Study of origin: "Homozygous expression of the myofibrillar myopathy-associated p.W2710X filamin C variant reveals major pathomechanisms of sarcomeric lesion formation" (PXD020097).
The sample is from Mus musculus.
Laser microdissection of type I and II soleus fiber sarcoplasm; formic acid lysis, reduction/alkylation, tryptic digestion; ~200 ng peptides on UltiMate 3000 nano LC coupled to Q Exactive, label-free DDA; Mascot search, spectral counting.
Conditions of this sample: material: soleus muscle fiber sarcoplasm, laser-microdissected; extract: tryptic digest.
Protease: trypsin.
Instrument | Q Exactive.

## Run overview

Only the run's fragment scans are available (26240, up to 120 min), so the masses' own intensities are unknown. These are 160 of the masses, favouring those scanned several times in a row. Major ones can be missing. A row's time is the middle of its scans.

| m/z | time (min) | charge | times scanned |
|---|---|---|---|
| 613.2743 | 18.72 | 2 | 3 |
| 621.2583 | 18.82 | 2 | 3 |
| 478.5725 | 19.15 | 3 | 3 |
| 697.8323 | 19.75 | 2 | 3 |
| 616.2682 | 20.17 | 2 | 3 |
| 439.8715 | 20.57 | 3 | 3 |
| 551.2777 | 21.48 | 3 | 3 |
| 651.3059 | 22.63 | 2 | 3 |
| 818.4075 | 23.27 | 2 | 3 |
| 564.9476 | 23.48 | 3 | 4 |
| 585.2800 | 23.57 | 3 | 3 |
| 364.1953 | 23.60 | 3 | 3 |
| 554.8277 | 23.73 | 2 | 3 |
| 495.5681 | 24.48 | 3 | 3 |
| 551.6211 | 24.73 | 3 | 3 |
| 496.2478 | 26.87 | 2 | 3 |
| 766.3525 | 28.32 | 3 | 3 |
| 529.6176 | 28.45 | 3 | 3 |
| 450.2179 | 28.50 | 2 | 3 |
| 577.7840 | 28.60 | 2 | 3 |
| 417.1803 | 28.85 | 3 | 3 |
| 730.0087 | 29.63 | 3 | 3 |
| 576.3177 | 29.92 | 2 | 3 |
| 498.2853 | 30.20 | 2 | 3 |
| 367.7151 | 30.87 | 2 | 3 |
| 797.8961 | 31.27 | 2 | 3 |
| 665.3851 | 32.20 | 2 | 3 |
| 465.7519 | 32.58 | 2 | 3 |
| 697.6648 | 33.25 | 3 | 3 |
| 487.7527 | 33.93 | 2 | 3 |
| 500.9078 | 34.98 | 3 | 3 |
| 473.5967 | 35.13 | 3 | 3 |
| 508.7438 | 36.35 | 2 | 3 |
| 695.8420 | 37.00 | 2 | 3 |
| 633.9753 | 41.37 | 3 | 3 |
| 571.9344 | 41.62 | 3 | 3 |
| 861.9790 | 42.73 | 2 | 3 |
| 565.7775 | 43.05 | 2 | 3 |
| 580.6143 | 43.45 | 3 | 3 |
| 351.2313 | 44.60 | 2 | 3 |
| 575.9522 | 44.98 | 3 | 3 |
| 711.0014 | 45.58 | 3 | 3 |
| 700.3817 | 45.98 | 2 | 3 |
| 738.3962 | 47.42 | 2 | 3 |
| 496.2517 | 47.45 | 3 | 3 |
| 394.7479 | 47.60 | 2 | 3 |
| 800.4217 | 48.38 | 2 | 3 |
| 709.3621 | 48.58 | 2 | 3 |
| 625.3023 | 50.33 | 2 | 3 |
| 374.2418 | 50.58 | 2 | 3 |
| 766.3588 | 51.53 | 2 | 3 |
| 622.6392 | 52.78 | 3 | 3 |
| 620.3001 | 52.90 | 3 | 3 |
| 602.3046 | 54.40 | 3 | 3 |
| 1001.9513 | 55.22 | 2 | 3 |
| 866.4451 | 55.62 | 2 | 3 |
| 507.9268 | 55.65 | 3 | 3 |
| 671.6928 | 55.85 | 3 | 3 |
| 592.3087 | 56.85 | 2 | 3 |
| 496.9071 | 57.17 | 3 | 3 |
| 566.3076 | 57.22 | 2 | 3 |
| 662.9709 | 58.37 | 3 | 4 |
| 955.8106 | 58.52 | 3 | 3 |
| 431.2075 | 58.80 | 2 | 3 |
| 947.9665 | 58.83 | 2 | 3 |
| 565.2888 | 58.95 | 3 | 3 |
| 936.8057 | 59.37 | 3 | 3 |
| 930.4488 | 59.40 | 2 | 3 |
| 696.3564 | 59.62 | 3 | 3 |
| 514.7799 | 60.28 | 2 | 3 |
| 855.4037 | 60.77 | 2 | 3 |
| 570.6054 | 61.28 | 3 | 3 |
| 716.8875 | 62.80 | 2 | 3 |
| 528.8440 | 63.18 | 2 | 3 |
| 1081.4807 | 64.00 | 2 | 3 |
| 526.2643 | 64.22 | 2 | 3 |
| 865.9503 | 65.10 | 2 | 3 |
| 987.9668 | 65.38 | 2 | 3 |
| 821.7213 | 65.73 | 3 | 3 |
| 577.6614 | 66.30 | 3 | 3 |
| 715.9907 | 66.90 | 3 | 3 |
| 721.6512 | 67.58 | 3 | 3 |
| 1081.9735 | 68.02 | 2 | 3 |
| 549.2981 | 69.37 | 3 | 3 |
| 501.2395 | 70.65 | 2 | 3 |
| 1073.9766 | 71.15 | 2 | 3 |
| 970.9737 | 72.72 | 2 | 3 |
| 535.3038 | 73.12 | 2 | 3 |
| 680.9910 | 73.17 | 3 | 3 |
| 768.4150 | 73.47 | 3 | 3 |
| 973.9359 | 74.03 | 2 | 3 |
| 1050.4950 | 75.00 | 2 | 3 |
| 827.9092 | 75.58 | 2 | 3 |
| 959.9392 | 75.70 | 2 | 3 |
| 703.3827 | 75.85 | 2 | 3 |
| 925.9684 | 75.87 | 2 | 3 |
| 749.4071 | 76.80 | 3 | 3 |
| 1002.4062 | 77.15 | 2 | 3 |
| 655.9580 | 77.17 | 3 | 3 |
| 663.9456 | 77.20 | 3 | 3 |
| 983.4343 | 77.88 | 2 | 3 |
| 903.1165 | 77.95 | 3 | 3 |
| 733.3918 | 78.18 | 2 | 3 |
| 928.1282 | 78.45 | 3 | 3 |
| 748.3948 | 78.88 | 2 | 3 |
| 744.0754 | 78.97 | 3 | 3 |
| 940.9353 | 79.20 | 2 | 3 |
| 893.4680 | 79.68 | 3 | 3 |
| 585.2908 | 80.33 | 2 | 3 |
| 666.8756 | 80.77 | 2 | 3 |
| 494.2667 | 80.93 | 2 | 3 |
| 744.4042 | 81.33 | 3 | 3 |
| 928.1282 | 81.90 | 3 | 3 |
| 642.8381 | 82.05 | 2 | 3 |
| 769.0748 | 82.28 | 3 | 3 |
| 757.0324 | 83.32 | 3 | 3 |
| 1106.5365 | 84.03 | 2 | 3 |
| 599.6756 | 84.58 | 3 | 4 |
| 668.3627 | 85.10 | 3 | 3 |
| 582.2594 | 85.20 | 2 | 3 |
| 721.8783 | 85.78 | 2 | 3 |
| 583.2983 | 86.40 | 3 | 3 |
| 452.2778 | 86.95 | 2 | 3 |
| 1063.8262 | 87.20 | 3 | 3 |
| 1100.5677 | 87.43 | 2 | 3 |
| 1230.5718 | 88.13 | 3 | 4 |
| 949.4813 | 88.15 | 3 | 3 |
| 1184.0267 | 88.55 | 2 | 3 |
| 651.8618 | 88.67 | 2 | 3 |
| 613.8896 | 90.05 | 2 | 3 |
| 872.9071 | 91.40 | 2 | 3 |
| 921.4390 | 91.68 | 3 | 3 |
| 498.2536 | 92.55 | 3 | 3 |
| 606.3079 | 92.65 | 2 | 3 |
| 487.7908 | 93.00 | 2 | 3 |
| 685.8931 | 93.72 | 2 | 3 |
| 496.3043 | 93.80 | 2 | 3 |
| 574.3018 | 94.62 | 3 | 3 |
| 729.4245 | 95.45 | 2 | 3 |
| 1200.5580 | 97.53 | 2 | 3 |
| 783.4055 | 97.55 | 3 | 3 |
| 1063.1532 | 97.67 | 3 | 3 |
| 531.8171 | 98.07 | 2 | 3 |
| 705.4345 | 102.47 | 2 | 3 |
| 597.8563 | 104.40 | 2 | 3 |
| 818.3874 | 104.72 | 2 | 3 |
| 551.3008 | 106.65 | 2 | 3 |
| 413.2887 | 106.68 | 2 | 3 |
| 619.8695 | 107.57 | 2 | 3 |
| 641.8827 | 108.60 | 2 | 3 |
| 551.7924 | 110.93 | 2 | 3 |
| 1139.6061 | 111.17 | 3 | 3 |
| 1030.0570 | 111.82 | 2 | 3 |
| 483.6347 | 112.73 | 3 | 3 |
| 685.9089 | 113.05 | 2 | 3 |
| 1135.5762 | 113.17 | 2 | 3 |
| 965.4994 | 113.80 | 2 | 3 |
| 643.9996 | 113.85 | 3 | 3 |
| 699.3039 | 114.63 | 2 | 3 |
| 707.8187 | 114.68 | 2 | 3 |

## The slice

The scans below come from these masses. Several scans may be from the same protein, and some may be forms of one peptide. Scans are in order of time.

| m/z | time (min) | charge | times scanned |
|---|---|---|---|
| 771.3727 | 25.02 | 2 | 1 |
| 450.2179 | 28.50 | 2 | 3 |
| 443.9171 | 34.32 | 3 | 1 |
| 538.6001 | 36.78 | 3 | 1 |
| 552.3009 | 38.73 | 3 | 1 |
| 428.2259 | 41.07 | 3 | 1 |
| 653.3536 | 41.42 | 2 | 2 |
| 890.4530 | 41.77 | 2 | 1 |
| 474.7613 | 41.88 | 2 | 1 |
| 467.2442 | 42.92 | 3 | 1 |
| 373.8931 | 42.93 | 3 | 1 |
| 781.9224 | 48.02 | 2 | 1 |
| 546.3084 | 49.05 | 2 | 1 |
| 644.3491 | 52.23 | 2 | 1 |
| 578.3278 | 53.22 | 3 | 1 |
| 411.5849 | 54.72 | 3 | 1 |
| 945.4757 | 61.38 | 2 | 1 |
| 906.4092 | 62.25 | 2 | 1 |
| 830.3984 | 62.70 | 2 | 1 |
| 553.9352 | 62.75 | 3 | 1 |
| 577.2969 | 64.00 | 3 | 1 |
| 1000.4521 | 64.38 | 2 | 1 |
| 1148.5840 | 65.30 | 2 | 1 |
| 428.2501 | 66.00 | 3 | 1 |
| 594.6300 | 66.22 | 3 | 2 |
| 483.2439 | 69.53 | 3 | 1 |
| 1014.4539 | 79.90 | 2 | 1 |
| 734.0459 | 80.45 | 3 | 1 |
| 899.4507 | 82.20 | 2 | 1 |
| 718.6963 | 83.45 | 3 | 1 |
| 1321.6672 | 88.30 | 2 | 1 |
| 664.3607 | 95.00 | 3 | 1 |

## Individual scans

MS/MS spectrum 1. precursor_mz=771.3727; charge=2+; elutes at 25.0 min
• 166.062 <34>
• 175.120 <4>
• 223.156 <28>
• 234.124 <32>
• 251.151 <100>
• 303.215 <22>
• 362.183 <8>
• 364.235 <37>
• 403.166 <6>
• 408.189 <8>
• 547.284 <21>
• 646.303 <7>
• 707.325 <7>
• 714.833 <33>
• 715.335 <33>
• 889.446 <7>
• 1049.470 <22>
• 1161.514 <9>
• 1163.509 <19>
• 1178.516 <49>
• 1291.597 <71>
Peak annotations: 303.215 = y2 +RK | 547.284 = y4 +ED | 889.446 = y7 +QVD | 1049.470 = y8 +C[Carbamidomethyl] | 1178.516 = y9 +E | 1291.597 = y10 +L | 646.303 = y10²⁺ | 714.833 = y11²⁺ +H | 251.151 = b2 +IH | 364.235 = b3 +L | 223.156 = a2 | 403.166 = int LEC[Carbamidomethyl] | 715.335 = y11²⁺ M+1
Interpretation: IHLEC[Carbamidomethyl]QVDEDRK, very strong
Protein: Titin (Ttn, A2ASS6)

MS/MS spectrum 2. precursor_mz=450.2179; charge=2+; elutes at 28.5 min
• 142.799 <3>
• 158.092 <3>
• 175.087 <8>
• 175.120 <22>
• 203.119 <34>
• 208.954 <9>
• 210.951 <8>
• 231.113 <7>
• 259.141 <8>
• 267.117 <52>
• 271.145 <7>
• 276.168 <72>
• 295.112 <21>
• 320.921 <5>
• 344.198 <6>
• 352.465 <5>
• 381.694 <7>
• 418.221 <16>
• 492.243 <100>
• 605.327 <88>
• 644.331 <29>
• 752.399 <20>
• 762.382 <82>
Peak annotations: 175.120 = y1 +R | 276.168 = y2 +T | 492.243 = y4 +SE | 605.327 = y5 +I | 752.399 = y6 +F | 295.112 = b2 +M[Oxidation]F | 158.092 = y1-NH3 | 259.141 = y2-NH3 | 231.113 = b2-CH4SO | 344.198 = b3-CH4SO | 267.117 = a2 | 418.221 = prec-CH4SO²⁺
Interpretation: M[Oxidation]FISETR, very strong
Protein: Titin (Ttn, A2ASS6)

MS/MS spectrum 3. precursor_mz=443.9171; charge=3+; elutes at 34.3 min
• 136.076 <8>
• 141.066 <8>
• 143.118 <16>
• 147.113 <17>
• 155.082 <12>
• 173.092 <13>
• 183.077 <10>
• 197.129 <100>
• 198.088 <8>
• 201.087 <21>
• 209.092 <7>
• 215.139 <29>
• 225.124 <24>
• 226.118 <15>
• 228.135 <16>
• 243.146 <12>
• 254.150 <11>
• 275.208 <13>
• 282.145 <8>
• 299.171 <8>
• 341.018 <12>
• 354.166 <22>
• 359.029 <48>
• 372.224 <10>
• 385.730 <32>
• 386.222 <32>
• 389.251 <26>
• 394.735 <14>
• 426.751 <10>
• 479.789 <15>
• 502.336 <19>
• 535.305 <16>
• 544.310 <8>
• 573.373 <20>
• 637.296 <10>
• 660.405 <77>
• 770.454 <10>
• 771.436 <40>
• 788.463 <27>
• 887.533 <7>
Peak annotations: 147.113 = y1 +K | 275.208 = y2 +K | 389.251 = y3 +N | 502.336 = y4 +I | 573.373 = y5 +A | 660.405 = y6 +S | 788.463 = y7 +Q | 394.735 = y7²⁺ | 887.533 = y8 +V | 479.789 = y9²⁺ +A | 544.310 = y10²⁺ +E | 372.224 = y3-NH3 | 770.454 = y7-H2O | 771.436 = y7-NH3 | 385.730 = y7-H2O²⁺ | 386.222 = y7-NH3²⁺ | 535.305 = y10-H2O²⁺ | 225.124 = b2-H2O | 354.166 = b3-H2O | 215.139 = a2 | 173.092 = int EA-CO | 183.077 = int EA-H2O | 201.087 = int EA | 228.135 = int VQ | 243.146 = int NK | 299.171 = int AVQ
Interpretation: ELEAVQSAINKK, very strong
Protein: Titin (Ttn, A2ASS6)

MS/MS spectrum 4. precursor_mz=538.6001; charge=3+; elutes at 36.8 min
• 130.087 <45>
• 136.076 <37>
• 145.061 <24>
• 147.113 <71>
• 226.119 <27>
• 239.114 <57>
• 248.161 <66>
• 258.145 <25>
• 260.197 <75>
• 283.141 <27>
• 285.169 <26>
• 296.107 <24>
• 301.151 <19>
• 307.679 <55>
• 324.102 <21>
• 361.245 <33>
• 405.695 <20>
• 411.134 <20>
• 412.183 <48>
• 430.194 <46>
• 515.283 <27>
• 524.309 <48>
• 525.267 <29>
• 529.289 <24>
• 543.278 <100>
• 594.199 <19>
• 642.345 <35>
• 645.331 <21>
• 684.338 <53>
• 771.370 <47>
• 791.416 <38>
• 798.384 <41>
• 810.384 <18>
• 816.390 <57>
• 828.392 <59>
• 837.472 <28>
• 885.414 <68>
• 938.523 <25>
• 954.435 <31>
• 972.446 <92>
Peak annotations: 147.113 = y1 +K | 248.161 = y2 +T | 361.245 = y3 +I | 524.309 = y4 +Y | 684.338 = y5 +C[Carbamidomethyl] | 771.370 = y6 +S | 828.392 = y7 +G | 885.414 = y8 +G | 972.446 = y9 +S | 301.151 = b3 +GDK | 430.194 = b4 +E | 543.278 = b5 +L | 642.345 = b6 +V | 130.087 = y1-NH3 | 810.384 = y7-H2O | 405.695 = y7-H2O²⁺ | 954.435 = y9-H2O | 283.141 = b3-H2O | 412.183 = b4-H2O | 525.267 = b5-H2O | 145.061 = a2 | 515.283 = a5 | 258.145 = int KE | 296.107 = int C[Carbamidomethyl]Y-CO | 324.102 = int C[Carbamidomethyl]Y | 411.134 = int SC[Carbamidomethyl]Y | 136.076 = imm(Y)
Interpretation: GDKELVSGGSC[Carbamidomethyl]YITK, very strong
Protein: Titin (Ttn, A2ASS6)

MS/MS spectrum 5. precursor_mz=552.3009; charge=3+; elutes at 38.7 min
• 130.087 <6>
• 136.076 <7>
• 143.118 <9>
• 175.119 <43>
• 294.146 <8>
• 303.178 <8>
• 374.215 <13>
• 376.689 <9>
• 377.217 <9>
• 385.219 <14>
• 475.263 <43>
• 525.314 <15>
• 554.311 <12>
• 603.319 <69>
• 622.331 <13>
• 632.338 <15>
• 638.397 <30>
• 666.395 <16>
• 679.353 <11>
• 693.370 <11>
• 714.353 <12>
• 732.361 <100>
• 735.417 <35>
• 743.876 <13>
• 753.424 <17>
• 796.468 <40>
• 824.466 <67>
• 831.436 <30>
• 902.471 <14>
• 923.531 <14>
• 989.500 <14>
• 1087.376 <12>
Peak annotations: 175.119 = y1 +R | 303.178 = y2 +Q | 374.215 = y3 +A | 475.263 = y4 +T | 603.319 = y5 +Q | 732.361 = y6 +E | 831.436 = y7 +V | 902.471 = y8 +A | 989.500 = y9 +S | 385.219 = b3 +VRE | 666.395 = b6 +PAI | 753.424 = b7 +S | 377.217 = b7²⁺ | 824.466 = b8 +A | 923.531 = b9 +V | 714.353 = y6-H2O | 735.417 = b7-H2O | 632.338 = b12-H2O²⁺ | 638.397 = a6 | 796.468 = a8
Interpretation: VREPAISAVEQTAQR, very strong
Protein: Titin (Ttn, A2ASS6)

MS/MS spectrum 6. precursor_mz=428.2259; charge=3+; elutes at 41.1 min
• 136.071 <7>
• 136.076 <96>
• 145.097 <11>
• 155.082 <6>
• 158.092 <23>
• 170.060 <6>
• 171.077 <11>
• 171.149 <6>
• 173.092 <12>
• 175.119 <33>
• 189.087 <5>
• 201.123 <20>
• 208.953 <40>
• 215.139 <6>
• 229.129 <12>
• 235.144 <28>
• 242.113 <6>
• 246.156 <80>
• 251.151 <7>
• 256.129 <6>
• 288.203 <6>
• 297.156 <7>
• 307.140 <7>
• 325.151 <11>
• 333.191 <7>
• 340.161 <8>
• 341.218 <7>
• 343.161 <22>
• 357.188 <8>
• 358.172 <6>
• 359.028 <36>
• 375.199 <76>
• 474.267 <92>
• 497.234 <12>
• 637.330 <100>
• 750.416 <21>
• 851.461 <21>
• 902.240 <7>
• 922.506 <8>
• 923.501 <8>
Peak annotations: 175.119 = y1 +R | 246.156 = y2 +A | 375.199 = y3 +E | 474.267 = y4 +V | 637.330 = y5 +Y | 750.416 = y6 +L | 851.461 = y7 +T | 922.506 = y8 +A | 173.092 = b2 +AT | 158.092 = y1-NH3 | 229.129 = y2-NH3 | 357.188 = y3-H2O | 358.172 = y3-NH3 | 155.082 = b2-H2O | 242.113 = b3-H2O | 343.161 = b4-H2O | 145.097 = a2 | 171.077 = int TS-H2O | 189.087 = int TS | 215.139 = int TL | 136.076 = imm(Y) | 923.501 = y8 M+1
Interpretation: ATSTATLYVEAR, very strong
Protein: Titin (Ttn, A2ASS6)

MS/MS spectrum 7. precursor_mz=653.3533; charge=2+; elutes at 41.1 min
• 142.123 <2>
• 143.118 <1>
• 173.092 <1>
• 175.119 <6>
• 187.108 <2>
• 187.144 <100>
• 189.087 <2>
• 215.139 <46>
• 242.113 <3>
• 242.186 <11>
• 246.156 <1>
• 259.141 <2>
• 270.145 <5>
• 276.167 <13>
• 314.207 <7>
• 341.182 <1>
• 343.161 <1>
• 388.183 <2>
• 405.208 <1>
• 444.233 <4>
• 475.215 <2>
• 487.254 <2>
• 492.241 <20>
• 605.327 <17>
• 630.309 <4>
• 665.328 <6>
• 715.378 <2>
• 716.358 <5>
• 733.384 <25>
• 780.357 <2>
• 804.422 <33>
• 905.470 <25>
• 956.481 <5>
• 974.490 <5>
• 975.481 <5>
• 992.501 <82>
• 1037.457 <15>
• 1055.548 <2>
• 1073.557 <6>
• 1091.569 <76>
Peak annotations: 175.119 = y1 +R | 276.167 = y2 +T | 405.208 = y3 +E | 492.241 = y4 +S | 605.327 = y5 +I | 733.384 = y6 +Q | 804.422 = y7 +A | 905.470 = y8 +T | 992.501 = y9 +S | 1091.569 = y10 +V | 215.139 = b2 +TI | 314.207 = b3 +V | 259.141 = y2-NH3 | 388.183 = y3-NH3 | 475.215 = y4-NH3 | 715.378 = y6-H2O | 716.358 = y6-NH3 | 444.233 = y8-H2O²⁺ | 974.490 = y9-H2O | 975.481 = y9-NH3 | 1073.557 = y10-H2O | 187.144 = a2 | 173.092 = int TA | 187.108 = int VS | 189.087 = int ST
Interpretation: TIVSTAQISETR, very strong
Protein: Titin (Ttn, A2ASS6)

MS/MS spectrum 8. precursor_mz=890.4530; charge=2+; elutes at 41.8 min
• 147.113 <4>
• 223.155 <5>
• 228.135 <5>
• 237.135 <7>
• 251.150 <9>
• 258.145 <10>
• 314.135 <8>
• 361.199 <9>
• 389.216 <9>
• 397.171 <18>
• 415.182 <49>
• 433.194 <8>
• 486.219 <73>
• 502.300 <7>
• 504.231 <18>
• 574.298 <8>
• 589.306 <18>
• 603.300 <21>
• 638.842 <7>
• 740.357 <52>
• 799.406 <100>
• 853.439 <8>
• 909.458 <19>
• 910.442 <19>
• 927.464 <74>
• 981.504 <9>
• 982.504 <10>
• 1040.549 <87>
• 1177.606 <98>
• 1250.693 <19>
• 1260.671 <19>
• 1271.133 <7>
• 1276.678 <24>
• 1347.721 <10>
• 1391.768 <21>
Peak annotations: 799.406 = y7 | 927.464 = y8 +Q | 1040.549 = y9 +I | 1177.606 = y10 +H | 589.306 = y10²⁺ | 1276.678 = y11 +V | 638.842 = y11²⁺ | 1347.721 = y12 +A | 433.194 = b4 | 504.231 = b5 +A | 603.300 = b6 +V | 740.357 = b7 +H | 853.439 = b8 +I | 981.504 = b9 +Q | 909.458 = y8-H2O | 910.442 = y8-NH3 | 314.135 = b3-H2O | 415.182 = b4-H2O | 486.219 = b5-H2O | 223.155 = int HI-CO | 237.135 = int VH | 251.150 = int HI | 982.504 = b9 M+1
Interpretation: [Formyl]-TTTTAVHIQPAQEQAR, very weak
Protein: Titin (Ttn, A2ASS6), if the peptide is right

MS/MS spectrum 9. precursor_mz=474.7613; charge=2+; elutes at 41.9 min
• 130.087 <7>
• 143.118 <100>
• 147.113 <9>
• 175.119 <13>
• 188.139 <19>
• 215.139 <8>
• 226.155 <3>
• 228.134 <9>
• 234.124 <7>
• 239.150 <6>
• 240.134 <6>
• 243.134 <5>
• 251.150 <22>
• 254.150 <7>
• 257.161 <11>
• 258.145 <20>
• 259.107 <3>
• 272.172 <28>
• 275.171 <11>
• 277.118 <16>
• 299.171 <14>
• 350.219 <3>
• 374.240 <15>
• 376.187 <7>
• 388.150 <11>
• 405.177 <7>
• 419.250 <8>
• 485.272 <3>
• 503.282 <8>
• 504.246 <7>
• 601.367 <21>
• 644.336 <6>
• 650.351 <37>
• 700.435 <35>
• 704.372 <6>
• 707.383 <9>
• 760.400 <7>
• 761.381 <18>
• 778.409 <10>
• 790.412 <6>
Peak annotations: 147.113 = y1 +K | 275.171 = y2 +Q | 374.240 = y3 +V | 503.282 = y4 +E | 650.351 = y5 +F | 778.409 = y6 +Q | 299.171 = b2 +[Carbamidomethyl]-LQ | 130.087 = y1-NH3 | 257.161 = y2-H2O | 258.145 = y2-NH3 | 485.272 = y4-H2O | 760.400 = y6-H2O | 761.381 = y6-NH3 | 143.118 = a1 | 228.134 = int VQ | 259.107 = int FE-H2O | 277.118 = int FE | 376.187 = int FEV | 405.177 = int QFE | 504.246 = int QFEV
Interpretation: [Carbamidomethyl]-LQFEVQK, strong
Protein: Titin (Ttn, A2ASS6)

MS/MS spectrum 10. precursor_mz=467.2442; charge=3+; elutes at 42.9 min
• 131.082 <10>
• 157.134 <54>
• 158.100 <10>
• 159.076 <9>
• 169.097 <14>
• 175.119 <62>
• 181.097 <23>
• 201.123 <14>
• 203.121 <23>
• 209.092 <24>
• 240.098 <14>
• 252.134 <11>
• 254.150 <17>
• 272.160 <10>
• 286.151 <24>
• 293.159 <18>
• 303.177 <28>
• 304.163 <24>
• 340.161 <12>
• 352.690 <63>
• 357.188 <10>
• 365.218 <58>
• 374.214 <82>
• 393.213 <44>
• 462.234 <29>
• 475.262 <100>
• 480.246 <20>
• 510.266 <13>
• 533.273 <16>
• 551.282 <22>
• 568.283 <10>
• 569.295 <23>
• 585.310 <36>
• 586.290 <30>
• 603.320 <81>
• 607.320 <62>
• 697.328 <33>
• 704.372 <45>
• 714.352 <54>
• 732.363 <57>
Relative to scan 5, the neutral mass is about 255.17 Da lighter. The peaks in common include that scan's y1, y2, y3, y4, y5 and y6. Shifted by that mass: scan 5's b8 to 569.295 (b6 here).
Peak annotations: 175.119 = y1 +R | 303.177 = y2 +Q | 374.214 = y3 +A | 475.262 = y4 +T | 603.320 = y5 +Q | 732.363 = y6 +E | 569.295 = b6 | 286.151 = y2-NH3 | 357.188 = y3-NH3 | 585.310 = y5-H2O | 586.290 = y5-NH3 | 293.159 = y5-H2O²⁺ | 714.352 = y6-H2O | 209.092 = b2-H2O | 393.213 = b4-H2O | 480.246 = b5-H2O | 551.282 = b6-H2O | 131.082 = int SA-CO | 159.076 = int SA | 169.097 = int PA | 201.123 = int IS | 254.150 = int AIS-H2O | 272.160 = int AIS
Interpretation: EPAISAVEQTAQR, very strong
Protein: Titin (Ttn, A2ASS6)

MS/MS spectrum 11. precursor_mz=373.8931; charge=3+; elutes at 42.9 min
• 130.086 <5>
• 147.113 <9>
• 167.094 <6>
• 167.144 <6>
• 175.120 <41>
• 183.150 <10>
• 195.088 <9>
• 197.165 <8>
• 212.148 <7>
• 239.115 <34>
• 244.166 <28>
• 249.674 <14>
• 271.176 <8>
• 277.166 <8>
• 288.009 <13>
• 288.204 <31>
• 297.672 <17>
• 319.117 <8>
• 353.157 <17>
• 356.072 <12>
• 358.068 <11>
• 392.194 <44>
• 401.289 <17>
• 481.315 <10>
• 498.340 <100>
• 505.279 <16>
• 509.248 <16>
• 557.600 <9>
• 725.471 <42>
Peak annotations: 175.120 = y1 +R | 288.204 = y2 +L | 401.289 = y3 +L | 498.340 = y4 +P | 249.674 = y4²⁺ | 725.471 = y6 +NI | 509.248 = b5 | 271.176 = y2-NH3 | 481.315 = y4-NH3 | 239.115 = int TH | 353.157 = int THN
Interpretation: GVTHNIPLLR, very strong
Protein: Propionyl-CoA carboxylase alpha chain, mitochondrial (Pcca, Q91ZA3)

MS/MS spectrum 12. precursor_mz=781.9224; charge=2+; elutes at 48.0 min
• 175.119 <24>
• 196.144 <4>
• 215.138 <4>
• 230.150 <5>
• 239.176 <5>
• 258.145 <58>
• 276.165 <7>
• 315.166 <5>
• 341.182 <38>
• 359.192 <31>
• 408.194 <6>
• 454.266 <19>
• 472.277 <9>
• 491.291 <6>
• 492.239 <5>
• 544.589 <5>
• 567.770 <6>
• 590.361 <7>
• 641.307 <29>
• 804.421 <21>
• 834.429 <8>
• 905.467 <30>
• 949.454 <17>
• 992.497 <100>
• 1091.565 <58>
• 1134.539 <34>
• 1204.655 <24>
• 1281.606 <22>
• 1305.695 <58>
Compared with scan 7, this peptide measures about 257.14 Da heavier. Shared peaks include scan 7's y1, y2, y4, y7, y8, y9 and y10. Moved by the same mass: scan 7's b2 to 472.277 (b4 here).
Peak annotations: 175.119 = y1 +R | 276.165 = y2 +T | 492.239 = y4 +SE | 804.421 = y7 +AQI | 905.467 = y8 +T | 992.497 = y9 +S | 1091.565 = y10 +V | 1204.655 = y11 +I | 1305.695 = y12 +T | 258.145 = b2 +TK[Formyl] | 359.192 = b3 +T | 472.277 = b4 +I | 341.182 = b3-H2O | 454.266 = b4-H2O | 230.150 = a2 | 215.138 = int TI
Interpretation: TK[Formyl]TIVSTAQISETR, moderate; alternatively [Formyl]-TKTIVSTAQISETR, very weak
Protein: Titin (Ttn, A2ASS6)

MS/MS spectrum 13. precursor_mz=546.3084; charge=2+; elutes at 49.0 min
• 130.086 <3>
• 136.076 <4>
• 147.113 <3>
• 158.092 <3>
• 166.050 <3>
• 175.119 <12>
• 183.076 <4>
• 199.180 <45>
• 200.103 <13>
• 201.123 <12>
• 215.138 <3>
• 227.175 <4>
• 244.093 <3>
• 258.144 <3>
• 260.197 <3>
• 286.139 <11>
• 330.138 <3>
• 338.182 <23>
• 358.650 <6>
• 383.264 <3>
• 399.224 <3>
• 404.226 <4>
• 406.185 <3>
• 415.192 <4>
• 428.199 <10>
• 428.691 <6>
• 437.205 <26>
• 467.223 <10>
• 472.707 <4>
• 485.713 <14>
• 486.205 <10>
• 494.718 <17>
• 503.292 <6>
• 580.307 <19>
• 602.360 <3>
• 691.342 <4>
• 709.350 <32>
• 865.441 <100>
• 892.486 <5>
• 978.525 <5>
Peak annotations: 175.119 = y1 +R | 338.182 = y2 +Y | 467.223 = y3 +E | 580.307 = y4 +I | 709.350 = y5 +E | 865.441 = y6 +K[Formyl] | 978.525 = y7 +I | 227.175 = b2 +LI | 383.264 = b3 +K[Formyl] | 158.092 = y1-NH3 | 691.342 = y5-H2O | 199.180 = a2 | 258.144 = int K[Formyl]E-CO | 286.139 = int K[Formyl]E | 399.224 = int IK[Formyl]E | 136.076 = imm(Y)
Interpretation: LIK[Formyl]EIEYR, strong
Protein: Titin (Ttn, A2ASS6)

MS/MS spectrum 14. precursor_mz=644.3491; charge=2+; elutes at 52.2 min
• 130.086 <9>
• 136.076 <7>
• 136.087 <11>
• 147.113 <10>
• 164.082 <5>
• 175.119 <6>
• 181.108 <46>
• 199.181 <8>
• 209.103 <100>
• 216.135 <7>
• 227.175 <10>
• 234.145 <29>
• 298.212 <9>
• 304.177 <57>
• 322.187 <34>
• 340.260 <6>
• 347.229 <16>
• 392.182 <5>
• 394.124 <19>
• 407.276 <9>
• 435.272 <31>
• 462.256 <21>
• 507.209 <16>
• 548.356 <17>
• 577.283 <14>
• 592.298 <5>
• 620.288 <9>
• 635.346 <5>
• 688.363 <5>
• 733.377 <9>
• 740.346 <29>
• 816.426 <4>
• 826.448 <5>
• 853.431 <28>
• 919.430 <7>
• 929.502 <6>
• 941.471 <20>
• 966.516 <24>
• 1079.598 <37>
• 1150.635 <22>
Peak annotations: 147.113 = y1 +K | 234.145 = y2 +S | 347.229 = y3 +L | 462.256 = y4 +D | 577.283 = y5 +D | 740.346 = y6 +Y | 853.431 = y7 +I | 966.516 = y8 +I | 1079.598 = y9 +L | 1150.635 = y10 +A | 209.103 = b2 +HA | 322.187 = b3 +L | 435.272 = b4 +I | 548.356 = b5 +I | 826.448 = b7 +YD | 941.471 = b8 +D | 130.086 = y1-NH3 | 216.135 = y2-H2O | 304.177 = b3-H2O | 181.108 = a2 | 407.276 = a4 | 635.346 = prec-H2O²⁺ | 199.181 = int LI-CO | 227.175 = int LI | 298.212 = int ALI | 340.260 = int LII | 392.182 = int IYD | 394.124 = int YDD | 507.209 = int IYDD | 136.076 = imm(Y)
Interpretation: HALIIYDDLSK, very strong
Protein: ATP synthase F(1) complex subunit alpha, mitochondrial (Atp5f1a, Q03265)

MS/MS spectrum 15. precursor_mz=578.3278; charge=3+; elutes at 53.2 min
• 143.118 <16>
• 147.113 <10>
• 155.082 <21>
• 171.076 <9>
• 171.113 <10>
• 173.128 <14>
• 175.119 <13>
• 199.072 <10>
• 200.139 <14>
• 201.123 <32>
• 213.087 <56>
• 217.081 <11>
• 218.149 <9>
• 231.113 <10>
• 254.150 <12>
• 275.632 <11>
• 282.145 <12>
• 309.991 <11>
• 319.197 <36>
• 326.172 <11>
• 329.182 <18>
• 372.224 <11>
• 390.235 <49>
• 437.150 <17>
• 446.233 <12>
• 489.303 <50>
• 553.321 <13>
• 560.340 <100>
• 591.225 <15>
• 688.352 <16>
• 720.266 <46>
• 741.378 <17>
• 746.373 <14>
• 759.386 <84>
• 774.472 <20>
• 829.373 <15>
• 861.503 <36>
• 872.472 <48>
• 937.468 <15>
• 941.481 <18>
Peak annotations: 147.113 = y1 +K | 218.149 = y2 +A | 319.197 = y3 +T | 390.235 = y4 +A | 489.303 = y5 +V | 560.340 = y6 +A | 774.472 = y8 +TI | 861.503 = y9 +S | 688.352 = b6 | 759.386 = b7 +A | 872.472 = b8 +L | 200.139 = y2-H2O | 201.123 = y2-NH3 | 372.224 = y4-H2O | 741.378 = b7-H2O | 143.118 = int AV-CO | 171.113 = int AV
Interpretation: KEVETTALSTIAVATAK, very strong
Protein: Titin (Ttn, A2ASS6)

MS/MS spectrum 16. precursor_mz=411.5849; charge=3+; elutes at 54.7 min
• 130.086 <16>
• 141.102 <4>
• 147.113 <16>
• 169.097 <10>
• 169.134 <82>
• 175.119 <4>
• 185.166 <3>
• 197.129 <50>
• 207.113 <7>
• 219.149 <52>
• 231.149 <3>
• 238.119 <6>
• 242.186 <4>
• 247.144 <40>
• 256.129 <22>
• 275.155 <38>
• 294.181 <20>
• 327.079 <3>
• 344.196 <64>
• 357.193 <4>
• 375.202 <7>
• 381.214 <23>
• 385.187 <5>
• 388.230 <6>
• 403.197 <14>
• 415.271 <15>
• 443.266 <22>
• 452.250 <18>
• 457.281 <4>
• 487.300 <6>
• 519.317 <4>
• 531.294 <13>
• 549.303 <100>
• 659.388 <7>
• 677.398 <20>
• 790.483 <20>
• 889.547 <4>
Peak annotations: 147.113 = y1 +K | 294.181 = y2 +F | 381.214 = y3 +S | 452.250 = y4 +A | 549.303 = y5 +P | 275.155 = y5²⁺ | 677.398 = y6 +K | 790.483 = y7 +L | 889.547 = y8 +V | 197.129 = b2 +PV | 344.196 = b3 +F | 443.266 = b4 +V | 130.086 = y1-NH3 | 531.294 = y5-H2O | 659.388 = y6-H2O | 169.134 = a2 | 415.271 = a4 | 141.102 = int PA-CO | 169.097 = int PA | 219.149 = int VF-CO | 238.119 = int PAS-H2O | 242.186 = int LK | 247.144 = int VF | 256.129 = int PAS | 403.197 = int PASF
Interpretation: PVFVLKPASFK, very strong
Protein: Titin (Ttn, A2ASS6)

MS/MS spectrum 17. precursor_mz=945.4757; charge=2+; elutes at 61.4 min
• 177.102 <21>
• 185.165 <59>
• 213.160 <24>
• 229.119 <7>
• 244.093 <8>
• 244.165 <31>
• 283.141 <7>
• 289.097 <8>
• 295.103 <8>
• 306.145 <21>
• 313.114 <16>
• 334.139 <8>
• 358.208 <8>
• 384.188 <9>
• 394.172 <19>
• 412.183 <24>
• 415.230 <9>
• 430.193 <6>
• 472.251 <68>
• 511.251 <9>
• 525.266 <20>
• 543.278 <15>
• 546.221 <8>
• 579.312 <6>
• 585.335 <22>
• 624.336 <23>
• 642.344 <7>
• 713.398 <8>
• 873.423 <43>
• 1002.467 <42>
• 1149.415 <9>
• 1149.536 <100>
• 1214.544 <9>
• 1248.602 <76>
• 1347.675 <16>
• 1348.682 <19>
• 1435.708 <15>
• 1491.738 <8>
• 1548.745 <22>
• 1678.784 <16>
Peak annotations: 244.165 = y2 +PK | 358.208 = y3 +N | 415.230 = y4 +G | 472.251 = y5 +G | 585.335 = y6 +I | 713.398 = y7 +Q | 873.423 = y8 +C[Carbamidomethyl] | 1002.467 = y9 +E | 1149.536 = y10 +F | 1248.602 = y11 +V | 1347.675 = y12 +V | 1491.738 = y14 +GS | 1548.745 = y15 +G | 213.160 = b2 +LV | 543.278 = b6 | 642.344 = b7 +V | 525.266 = b6-H2O | 624.336 = b7-H2O | 185.165 = a2 | 229.119 = int VE | 244.093 = int EGG | 289.097 = int C[Carbamidomethyl]Q | 1348.682 = y12 M+1
Interpretation: LVEGGSVVFEC[Carbamidomethyl]QIGGNPK, very strong
Protein: Titin (Ttn, A2ASS6)

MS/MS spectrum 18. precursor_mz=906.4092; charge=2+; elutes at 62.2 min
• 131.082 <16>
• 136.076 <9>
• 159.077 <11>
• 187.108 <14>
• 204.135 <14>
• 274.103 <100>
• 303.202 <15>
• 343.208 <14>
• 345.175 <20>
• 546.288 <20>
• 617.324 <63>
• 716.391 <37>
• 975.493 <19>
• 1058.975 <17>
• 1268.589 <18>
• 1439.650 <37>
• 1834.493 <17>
Peak annotations: 204.135 = y2 +GK | 303.202 = y3 +V | 546.288 = y5 +NE | 617.324 = y6 +A | 716.391 = y7 +V | 975.493 = y9 +C[Carbamidomethyl]V | 1439.650 = y13 | 159.077 = b2 +SA | 274.103 = b3 +D | 187.108 = y2-NH3 | 131.082 = a2 | 136.076 = imm(Y)
Interpretation: SADVGDYEC[Carbamidomethyl]VVANEVGK, very strong
Protein: Titin (Ttn, A2ASS6)

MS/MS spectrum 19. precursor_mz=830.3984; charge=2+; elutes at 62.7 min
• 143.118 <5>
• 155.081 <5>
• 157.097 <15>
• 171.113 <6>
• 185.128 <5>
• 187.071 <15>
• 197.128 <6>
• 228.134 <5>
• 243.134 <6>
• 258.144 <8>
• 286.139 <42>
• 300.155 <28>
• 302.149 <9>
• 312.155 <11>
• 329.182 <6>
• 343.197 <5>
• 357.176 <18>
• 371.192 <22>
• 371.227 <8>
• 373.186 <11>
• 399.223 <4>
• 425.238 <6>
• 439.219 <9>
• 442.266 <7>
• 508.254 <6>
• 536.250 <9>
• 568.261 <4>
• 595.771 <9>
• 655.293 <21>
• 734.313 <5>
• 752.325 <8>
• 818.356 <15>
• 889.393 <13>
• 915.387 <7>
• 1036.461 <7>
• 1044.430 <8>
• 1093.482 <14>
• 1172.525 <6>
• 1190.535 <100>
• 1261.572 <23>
Peak annotations: 439.219 = y3 +YEK | 568.261 = y4 +E | 655.293 = y5 +S | 818.356 = y6 +Y | 889.393 = y7 +A | 1036.461 = y8 +F | 1093.482 = y9 +G | 1190.535 = y10 +P | 595.771 = y10²⁺ | 1261.572 = y11 +A | 157.097 = b2 +VG | 286.139 = b3 +E | 399.223 = b4 +I | 1172.525 = y10-H2O | 258.144 = a3 | 371.227 = a4 | 155.081 = int PG | 185.128 = int IA | 187.071 = int GE | 243.134 = int EI | 300.155 = int GEI | 302.149 = int PGF | 371.192 = int GEIA | 373.186 = int APGF | 536.250 = int PGFAY
Interpretation: VGEIAPGFAYSEYEK, very strong
Protein: Titin (Ttn, A2ASS6)

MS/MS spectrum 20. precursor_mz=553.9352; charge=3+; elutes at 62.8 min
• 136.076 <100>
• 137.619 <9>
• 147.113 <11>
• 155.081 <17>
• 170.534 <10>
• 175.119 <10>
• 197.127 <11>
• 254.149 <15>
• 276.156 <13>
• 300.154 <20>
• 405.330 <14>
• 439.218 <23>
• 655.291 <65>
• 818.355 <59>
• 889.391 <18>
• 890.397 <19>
Same neutral mass as scan 19, in a different charge state and at about the same time. Shared peaks include that scan's y3, y5, y6 and y7.
Peak annotations: 147.113 = y1 +K | 276.156 = y2 +E | 439.218 = y3 +Y | 655.291 = y5 +SE | 818.355 = y6 +Y | 889.391 = y7 +A | 155.081 = int PG | 300.154 = int GEI | 136.076 = imm(Y) | 890.397 = y7 M+1
Interpretation: VGEIAPGFAYSEYEK, strong
Protein: Titin (Ttn, A2ASS6)

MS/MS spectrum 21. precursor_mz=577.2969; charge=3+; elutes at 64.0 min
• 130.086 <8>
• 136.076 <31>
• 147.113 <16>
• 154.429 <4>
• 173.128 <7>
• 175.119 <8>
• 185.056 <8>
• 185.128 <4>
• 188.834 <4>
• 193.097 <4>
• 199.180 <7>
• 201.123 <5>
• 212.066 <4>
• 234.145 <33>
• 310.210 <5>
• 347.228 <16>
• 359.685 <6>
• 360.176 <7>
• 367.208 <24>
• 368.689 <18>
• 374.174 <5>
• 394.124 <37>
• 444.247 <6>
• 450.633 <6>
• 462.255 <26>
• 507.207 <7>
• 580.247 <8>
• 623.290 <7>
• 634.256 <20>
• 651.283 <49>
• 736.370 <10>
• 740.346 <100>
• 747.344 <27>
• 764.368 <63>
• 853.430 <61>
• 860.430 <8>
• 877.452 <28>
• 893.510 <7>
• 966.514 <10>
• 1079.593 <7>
Relative to scan 14, this peptide measures about 442.19 Da heavier. Shared peaks include scan 14's y1, y2, y3, y4, y6, y7, y8 and y9. Shifted by that mass: that scan's b2 to 651.283 (b6 here), b3 to 764.368 (b7 here), b4 to 877.452 (b8 here).
Peak annotations: 147.113 = y1 +K | 234.145 = y2 +S | 347.228 = y3 +L | 462.255 = y4 +D | 740.346 = y6 +YD | 853.430 = y7 +I | 966.514 = y8 +I | 1079.593 = y9 +L | 580.247 = b5 | 651.283 = b6 +A | 764.368 = b7 +L | 877.452 = b8 +I | 130.086 = y1-NH3 | 444.247 = y4-H2O | 212.066 = b2-H2O | 634.256 = b6-NH3 | 747.344 = b7-NH3 | 374.174 = b7-NH3²⁺ | 860.430 = b8-NH3 | 623.290 = a6 | 736.370 = a7 | 173.128 = int LS-CO | 185.128 = int AL | 201.123 = int LS | 394.124 = int YDD | 507.207 = int IYDD | 136.076 = imm(Y)
Interpretation: DNGK[Formyl]HALIIYDDLSK, moderate; alternatively [Formyl]-DNGKHALIIYDDLSK, very weak
Protein: ATP synthase F(1) complex subunit alpha, mitochondrial (Atp5f1a, Q03265)

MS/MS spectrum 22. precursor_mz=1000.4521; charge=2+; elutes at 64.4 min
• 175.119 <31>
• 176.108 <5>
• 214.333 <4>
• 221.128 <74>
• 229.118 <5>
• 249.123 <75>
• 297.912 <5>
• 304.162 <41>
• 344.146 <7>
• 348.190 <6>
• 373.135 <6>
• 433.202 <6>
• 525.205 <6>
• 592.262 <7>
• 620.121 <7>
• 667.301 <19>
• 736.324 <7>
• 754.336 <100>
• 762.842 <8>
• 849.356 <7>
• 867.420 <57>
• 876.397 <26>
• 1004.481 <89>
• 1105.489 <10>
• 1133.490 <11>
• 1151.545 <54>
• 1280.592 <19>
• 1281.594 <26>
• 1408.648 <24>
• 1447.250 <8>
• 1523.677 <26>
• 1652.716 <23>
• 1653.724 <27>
Peak annotations: 175.119 = y1 +R | 304.162 = y2 +E | 433.202 = y3 +E | 667.301 = y5 +SF | 754.336 = y6 +S | 867.420 = y7 +I | 1004.481 = y8 +H | 1151.545 = y9 +F | 1280.592 = y10 +E | 1408.648 = y11 +Q | 1523.677 = y12 +D | 1652.716 = y13 +E | 876.397 = y14²⁺ +V | 249.123 = b2 +TF | 348.190 = b3 +V | 592.262 = b5 +ED | 849.356 = b7 +QE | 1133.490 = b9 +FH | 736.324 = y6-H2O | 221.128 = a2 | 1105.489 = a9 | 229.118 = int VE | 344.146 = int VED | 373.135 = int EDQ | 1281.594 = y10 M+1 | 1653.724 = y13 M+1
Interpretation: TFVEDQEFHISSFEER, very strong
Protein: Titin (Ttn, A2ASS6)

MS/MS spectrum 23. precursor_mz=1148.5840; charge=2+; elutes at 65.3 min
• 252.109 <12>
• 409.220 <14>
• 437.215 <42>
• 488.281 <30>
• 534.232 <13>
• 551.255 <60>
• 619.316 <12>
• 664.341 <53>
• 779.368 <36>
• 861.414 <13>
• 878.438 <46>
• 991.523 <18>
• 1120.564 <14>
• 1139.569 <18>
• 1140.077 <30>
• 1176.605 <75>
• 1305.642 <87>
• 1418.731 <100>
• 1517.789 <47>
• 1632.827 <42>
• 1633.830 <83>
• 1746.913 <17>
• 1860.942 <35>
Peak annotations: none made
Interpretation: no peptide assigned

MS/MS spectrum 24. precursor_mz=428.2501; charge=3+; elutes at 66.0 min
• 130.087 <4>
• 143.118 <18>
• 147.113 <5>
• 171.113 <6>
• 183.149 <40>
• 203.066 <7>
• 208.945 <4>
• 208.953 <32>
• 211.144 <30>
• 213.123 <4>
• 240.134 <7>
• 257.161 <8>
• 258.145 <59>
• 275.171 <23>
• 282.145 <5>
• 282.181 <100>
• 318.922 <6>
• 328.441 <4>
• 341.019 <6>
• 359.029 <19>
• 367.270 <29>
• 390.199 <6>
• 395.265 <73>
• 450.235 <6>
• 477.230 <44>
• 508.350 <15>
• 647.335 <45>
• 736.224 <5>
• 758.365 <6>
Peak annotations: 147.113 = y1 +K | 275.171 = y2 +Q | 390.199 = y3 +D | 477.230 = y4 +S | 647.335 = y6 +GL | 211.144 = b2 +PI | 282.181 = b3 +A | 395.265 = b4 +I | 508.350 = b5 +L | 130.087 = y1-NH3 | 257.161 = y2-H2O | 258.145 = y2-NH3 | 758.365 = y7-NH3 | 183.149 = a2 | 367.270 = a4 | 143.118 = int GL-CO | 171.113 = int GL | 203.066 = int SD
Interpretation: PIAILQGLSDQK, very strong
Protein: Titin (Ttn, A2ASS6)

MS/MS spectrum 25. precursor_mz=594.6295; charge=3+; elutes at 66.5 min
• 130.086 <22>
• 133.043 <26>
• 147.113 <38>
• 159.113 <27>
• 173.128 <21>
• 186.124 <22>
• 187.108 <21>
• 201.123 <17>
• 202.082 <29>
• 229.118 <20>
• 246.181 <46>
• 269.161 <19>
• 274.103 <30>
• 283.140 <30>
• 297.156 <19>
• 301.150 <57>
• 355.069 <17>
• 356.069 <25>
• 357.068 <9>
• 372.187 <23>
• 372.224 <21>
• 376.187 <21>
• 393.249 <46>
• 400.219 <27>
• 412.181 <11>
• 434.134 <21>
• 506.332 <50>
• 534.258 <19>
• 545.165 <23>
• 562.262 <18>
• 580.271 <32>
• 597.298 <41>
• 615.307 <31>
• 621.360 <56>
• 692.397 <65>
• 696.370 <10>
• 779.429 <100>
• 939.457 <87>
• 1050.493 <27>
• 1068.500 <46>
Peak annotations: 147.113 = y1 +K | 246.181 = y2 +V | 393.249 = y3 +F | 506.332 = y4 +L | 621.360 = y5 +D | 692.397 = y6 +A | 779.429 = y7 +S | 939.457 = y8 +C[Carbamidomethyl] | 1068.500 = y9 +E | 187.108 = b2 +VS | 301.150 = b3 +N | 400.219 = b4 +V | 615.307 = b7 +AGS | 130.086 = y1-NH3 | 1050.493 = y9-H2O | 283.140 = b3-H2O | 597.298 = b7-H2O | 696.370 = b8-H2O | 159.113 = a2 | 372.224 = a4 | 201.123 = int VE-CO | 202.082 = int SN | 229.118 = int VE | 274.103 = int SAD | 372.187 = int SNVA | 376.187 = int DLF | 434.134 = int C[Carbamidomethyl]SAD | 133.043 = imm(C(cam))
Interpretation: VSNVAGSVEC[Carbamidomethyl]SADLFVK, very strong
Protein: Titin (Ttn, A2ASS6)

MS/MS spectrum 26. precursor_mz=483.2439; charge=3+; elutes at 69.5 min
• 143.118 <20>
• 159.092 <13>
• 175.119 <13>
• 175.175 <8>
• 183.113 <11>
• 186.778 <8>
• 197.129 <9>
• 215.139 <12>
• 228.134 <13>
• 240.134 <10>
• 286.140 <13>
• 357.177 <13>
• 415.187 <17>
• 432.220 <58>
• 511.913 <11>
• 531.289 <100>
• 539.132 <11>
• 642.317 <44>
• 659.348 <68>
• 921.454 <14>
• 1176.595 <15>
Peak annotations: 175.119 = y1 +R | 432.220 = y3 +QE | 531.289 = y4 +V | 659.348 = y5 +Q | 286.140 = b3 +DGI | 415.187 = b4 +E | 228.134 = int IN | 357.177 = int EIN
Interpretation: DGIEINFQVQER, very strong
Protein: Titin (Ttn, A2ASS6)

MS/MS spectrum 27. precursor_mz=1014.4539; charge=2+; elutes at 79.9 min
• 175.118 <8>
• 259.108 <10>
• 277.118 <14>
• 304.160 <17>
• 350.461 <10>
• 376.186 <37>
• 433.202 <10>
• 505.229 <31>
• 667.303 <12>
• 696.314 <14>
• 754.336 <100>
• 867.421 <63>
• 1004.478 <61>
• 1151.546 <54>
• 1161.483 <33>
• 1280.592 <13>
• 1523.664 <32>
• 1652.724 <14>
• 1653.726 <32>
Compared with scan 22, the neutral mass is about 28.00 Da heavier. Shared peaks include that scan's y5, y6, y7, y8, y9, y10, y12 and y13. Moved by the same mass: scan 22's b3 to 376.186, b9 to 1161.483.
Peak annotations: 175.118 = y1 +R | 304.160 = y2 +E | 433.202 = y3 +E | 667.303 = y5 +SF | 754.336 = y6 +S | 867.421 = y7 +I | 1004.478 = y8 +H | 1151.546 = y9 +F | 1280.592 = y10 +E | 1523.664 = y12 +DQ | 1652.724 = y13 +E | 277.118 = b2 +[Formyl]-TF | 376.186 = b3 +V | 505.229 = b4 +E | 1161.483 = b9 | 696.314 = y11-NH3²⁺ | 259.108 = b2-H2O
Interpretation: [Formyl]-TFVEDQEFHISSFEER, strong
Protein: Titin (Ttn, A2ASS6)

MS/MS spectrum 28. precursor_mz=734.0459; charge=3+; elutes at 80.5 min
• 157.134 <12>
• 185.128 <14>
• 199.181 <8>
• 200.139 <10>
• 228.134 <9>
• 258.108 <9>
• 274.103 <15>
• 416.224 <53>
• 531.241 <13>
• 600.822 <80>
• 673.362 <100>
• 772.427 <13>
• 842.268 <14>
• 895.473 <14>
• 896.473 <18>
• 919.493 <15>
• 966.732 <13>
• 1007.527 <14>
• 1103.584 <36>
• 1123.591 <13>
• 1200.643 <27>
Peak annotations: 416.224 = y4 | 673.362 = y6 +TK[Formyl] | 772.427 = y7 +V | 919.493 = y8 +F | 1103.584 = y10 +PS | 1200.643 = y11 +P | 600.822 = y11²⁺ | 531.241 = b6 | 157.134 = int AL-CO | 185.128 = int AL | 200.139 = int VQ-CO | 228.134 = int VQ | 258.108 = int QE
Interpretation: DSSGALIVQEPPSFVTK[Formyl]PGSR, weak
Protein: Titin (Ttn, A2ASS6), if the peptide is right

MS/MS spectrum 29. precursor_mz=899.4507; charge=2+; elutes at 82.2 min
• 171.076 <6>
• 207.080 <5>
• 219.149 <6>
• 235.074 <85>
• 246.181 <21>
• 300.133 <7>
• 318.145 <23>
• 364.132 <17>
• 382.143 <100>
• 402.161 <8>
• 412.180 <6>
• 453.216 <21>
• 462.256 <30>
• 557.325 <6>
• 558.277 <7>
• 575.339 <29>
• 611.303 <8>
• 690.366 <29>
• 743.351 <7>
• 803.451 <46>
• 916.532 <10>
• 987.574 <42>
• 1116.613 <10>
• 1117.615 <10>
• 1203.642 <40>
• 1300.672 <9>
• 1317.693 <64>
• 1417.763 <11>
Peak annotations: 246.181 = y2 +VK | 462.256 = y4 +TD | 575.339 = y5 +I | 690.366 = y6 +D | 803.451 = y7 +L | 916.532 = y8 +I | 987.574 = y9 +A | 1116.613 = y10 +E | 1203.642 = y11 +S | 1317.693 = y12 +N | 235.074 = b2 +M[Oxidation]S | 382.143 = b3 +F | 557.325 = y5-H2O | 1300.672 = y12-NH3 | 171.076 = b2-CH4SO | 318.145 = b3-CH4SO | 364.132 = b3-H2O | 207.080 = a2 | 402.161 = int NSEA | 1117.615 = y10 M+1
Interpretation: M[Oxidation]SFVNSEAILDITDVK, very strong
Protein: Titin (Ttn, A2ASS6)

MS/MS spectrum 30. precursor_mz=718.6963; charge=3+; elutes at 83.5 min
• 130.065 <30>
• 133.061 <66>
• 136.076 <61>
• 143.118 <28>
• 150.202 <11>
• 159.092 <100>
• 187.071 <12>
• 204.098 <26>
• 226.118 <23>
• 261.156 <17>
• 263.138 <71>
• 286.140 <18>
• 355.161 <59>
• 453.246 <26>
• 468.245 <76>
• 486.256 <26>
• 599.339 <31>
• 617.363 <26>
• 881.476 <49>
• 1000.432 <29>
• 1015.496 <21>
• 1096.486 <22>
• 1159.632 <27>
Peak annotations: 261.156 = y2 +NK | 617.363 = y6 | 881.476 = y8 +YT | 286.140 = b2 +[Carbamidomethyl]-ID | 486.256 = b4 +SI | 599.339 = b5 +I | 355.161 = b3-H2O | 468.245 = b4-H2O | 143.118 = a1 | 136.076 = imm(Y) | 159.092 = imm(W)
Interpretation: [Carbamidomethyl]-IDSIISQDSAWYTATAINK, weak
Protein: Titin (Ttn, A2ASS6), if the peptide is right

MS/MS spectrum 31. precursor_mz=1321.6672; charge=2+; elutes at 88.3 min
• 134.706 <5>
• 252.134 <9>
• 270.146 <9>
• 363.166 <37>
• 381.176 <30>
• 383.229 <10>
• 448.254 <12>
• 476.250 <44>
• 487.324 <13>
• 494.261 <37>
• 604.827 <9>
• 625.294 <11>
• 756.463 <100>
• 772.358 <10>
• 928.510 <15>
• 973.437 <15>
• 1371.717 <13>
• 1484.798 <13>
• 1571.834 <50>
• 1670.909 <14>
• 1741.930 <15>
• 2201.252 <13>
Peak annotations: 487.324 = y4 | 756.463 = y7 +PAT | 928.510 = y9 +GD | 1371.717 = y13 | 1484.798 = y14 +I | 1571.834 = y15 +S | 1670.909 = y16 +V | 1741.930 = y17 +A | 772.358 = b7 | 381.176 = b4-H2O | 494.261 = b5-H2O | 625.294 = b6-H2O | 270.146 = a3 | 383.229 = int PATI
Interpretation: EPATIMEEAVSIDVTQGDPATLQVK, strong
Protein: Titin (Ttn, A2ASS6)

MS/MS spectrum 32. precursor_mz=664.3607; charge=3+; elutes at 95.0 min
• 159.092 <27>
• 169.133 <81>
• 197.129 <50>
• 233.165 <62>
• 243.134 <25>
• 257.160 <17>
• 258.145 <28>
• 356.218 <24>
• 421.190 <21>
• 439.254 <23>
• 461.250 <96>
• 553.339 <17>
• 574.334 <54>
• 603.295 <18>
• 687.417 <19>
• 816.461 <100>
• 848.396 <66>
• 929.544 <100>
Peak annotations: 461.250 = y3 +WQK | 574.334 = y4 +I | 687.417 = y5 +I | 816.461 = y6 +E | 929.544 = y7 +I | 421.190 = b3 +FLC[Carbamidomethyl] | 257.160 = y2-H2O | 258.145 = y2-NH3 | 603.295 = b5-H2O | 848.396 = b8-H2O | 233.165 = a2 | 169.133 = int PV-CO | 197.129 = int PV | 243.134 = int IE | 356.218 = int IEI | 439.254 = int PVIE | 159.092 = imm(W)
Interpretation: FLC[Carbamidomethyl]TVSGTPVIEIIWQK, strong
Protein: Titin (Ttn, A2ASS6)

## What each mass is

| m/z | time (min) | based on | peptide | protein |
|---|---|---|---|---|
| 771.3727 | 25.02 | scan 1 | IHLEC[Carbamidomethyl]QVDEDRK | Ttn |
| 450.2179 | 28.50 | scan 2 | M[Oxidation]FISETR | Ttn |
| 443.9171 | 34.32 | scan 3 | ELEAVQSAINKK | Ttn |
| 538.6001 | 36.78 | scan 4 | GDKELVSGGSC[Carbamidomethyl]YITK | Ttn |
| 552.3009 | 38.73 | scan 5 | VREPAISAVEQTAQR | Ttn |
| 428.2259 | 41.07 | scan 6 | ATSTATLYVEAR | Ttn |
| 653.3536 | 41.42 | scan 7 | TIVSTAQISETR | Ttn |
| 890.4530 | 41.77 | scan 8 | [Formyl]-TTTTAVHIQPAQEQAR (only a guess) | Ttn, if the peptide is right |
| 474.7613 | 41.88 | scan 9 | [Carbamidomethyl]-LQFEVQK | Ttn |
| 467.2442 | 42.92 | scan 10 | EPAISAVEQTAQR | Ttn |
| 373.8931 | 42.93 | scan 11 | GVTHNIPLLR | Pcca |
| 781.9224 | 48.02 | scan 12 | TK[Formyl]TIVSTAQISETR (site uncertain) | Ttn |
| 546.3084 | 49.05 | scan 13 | LIK[Formyl]EIEYR | Ttn |
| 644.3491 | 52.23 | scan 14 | HALIIYDDLSK | Atp5f1a |
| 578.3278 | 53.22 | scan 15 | KEVETTALSTIAVATAK | Ttn |
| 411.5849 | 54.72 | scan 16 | PVFVLKPASFK | Ttn |
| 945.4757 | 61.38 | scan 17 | LVEGGSVVFEC[Carbamidomethyl]QIGGNPK | Ttn |
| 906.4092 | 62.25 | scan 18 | SADVGDYEC[Carbamidomethyl]VVANEVGK | Ttn |
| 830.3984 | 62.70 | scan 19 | VGEIAPGFAYSEYEK | Ttn |
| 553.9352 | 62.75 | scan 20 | VGEIAPGFAYSEYEK | Ttn |
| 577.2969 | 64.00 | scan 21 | DNGK[Formyl]HALIIYDDLSK (site uncertain) | Atp5f1a |
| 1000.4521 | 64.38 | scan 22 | TFVEDQEFHISSFEER | Ttn |
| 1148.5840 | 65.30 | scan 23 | unassigned | - |
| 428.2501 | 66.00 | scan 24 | PIAILQGLSDQK | Ttn |
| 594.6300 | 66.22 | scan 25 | VSNVAGSVEC[Carbamidomethyl]SADLFVK | Ttn |
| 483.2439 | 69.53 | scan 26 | DGIEINFQVQER | Ttn |
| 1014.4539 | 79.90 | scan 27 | [Formyl]-TFVEDQEFHISSFEER | Ttn |
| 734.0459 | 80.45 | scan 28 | DSSGALIVQEPPSFVTK[Formyl]PGSR (only a guess) | Ttn, if the peptide is right |
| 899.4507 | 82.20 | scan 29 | M[Oxidation]SFVNSEAILDITDVK | Ttn |
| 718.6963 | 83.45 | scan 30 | [Carbamidomethyl]-IDSIISQDSAWYTATAINK (only a guess) | Ttn, if the peptide is right |
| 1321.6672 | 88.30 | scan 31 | EPATIMEEAVSIDVTQGDPATLQVK | Ttn |
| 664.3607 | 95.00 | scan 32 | FLC[Carbamidomethyl]TVSGTPVIEIIWQK | Ttn |

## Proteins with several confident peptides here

- Scans 1, 2, 3, 4, 5, 6, 7, 9, 10, 12, 13, 15, 16, 17, 18, 19, 20, 22, 24, 25, 26, 27, 29, 31 and 32: 23 peptides of Titin (Ttn, A2ASS6). These scans cover residues 204-217, 437-451, 650-666, 1095-1112, 1204-1218, 1240-1263, 1463-1473, 1963-1969, 2361-2372, 3051-3062, 3188-3199, 3211-3217, 4458-4474, 4537-4560, 4674-4689, 4783-4799, 5130-5144, 5168-5184 and 5465-5489 of its 35213 residues. Scans 8, 28 and 30 may belong here too.
- Scans 14 and 21: 2 peptides of ATP synthase F(1) complex subunit alpha, mitochondrial (Atp5f1a, Q03265). These scans cover residues 302-316 of its 553 residues.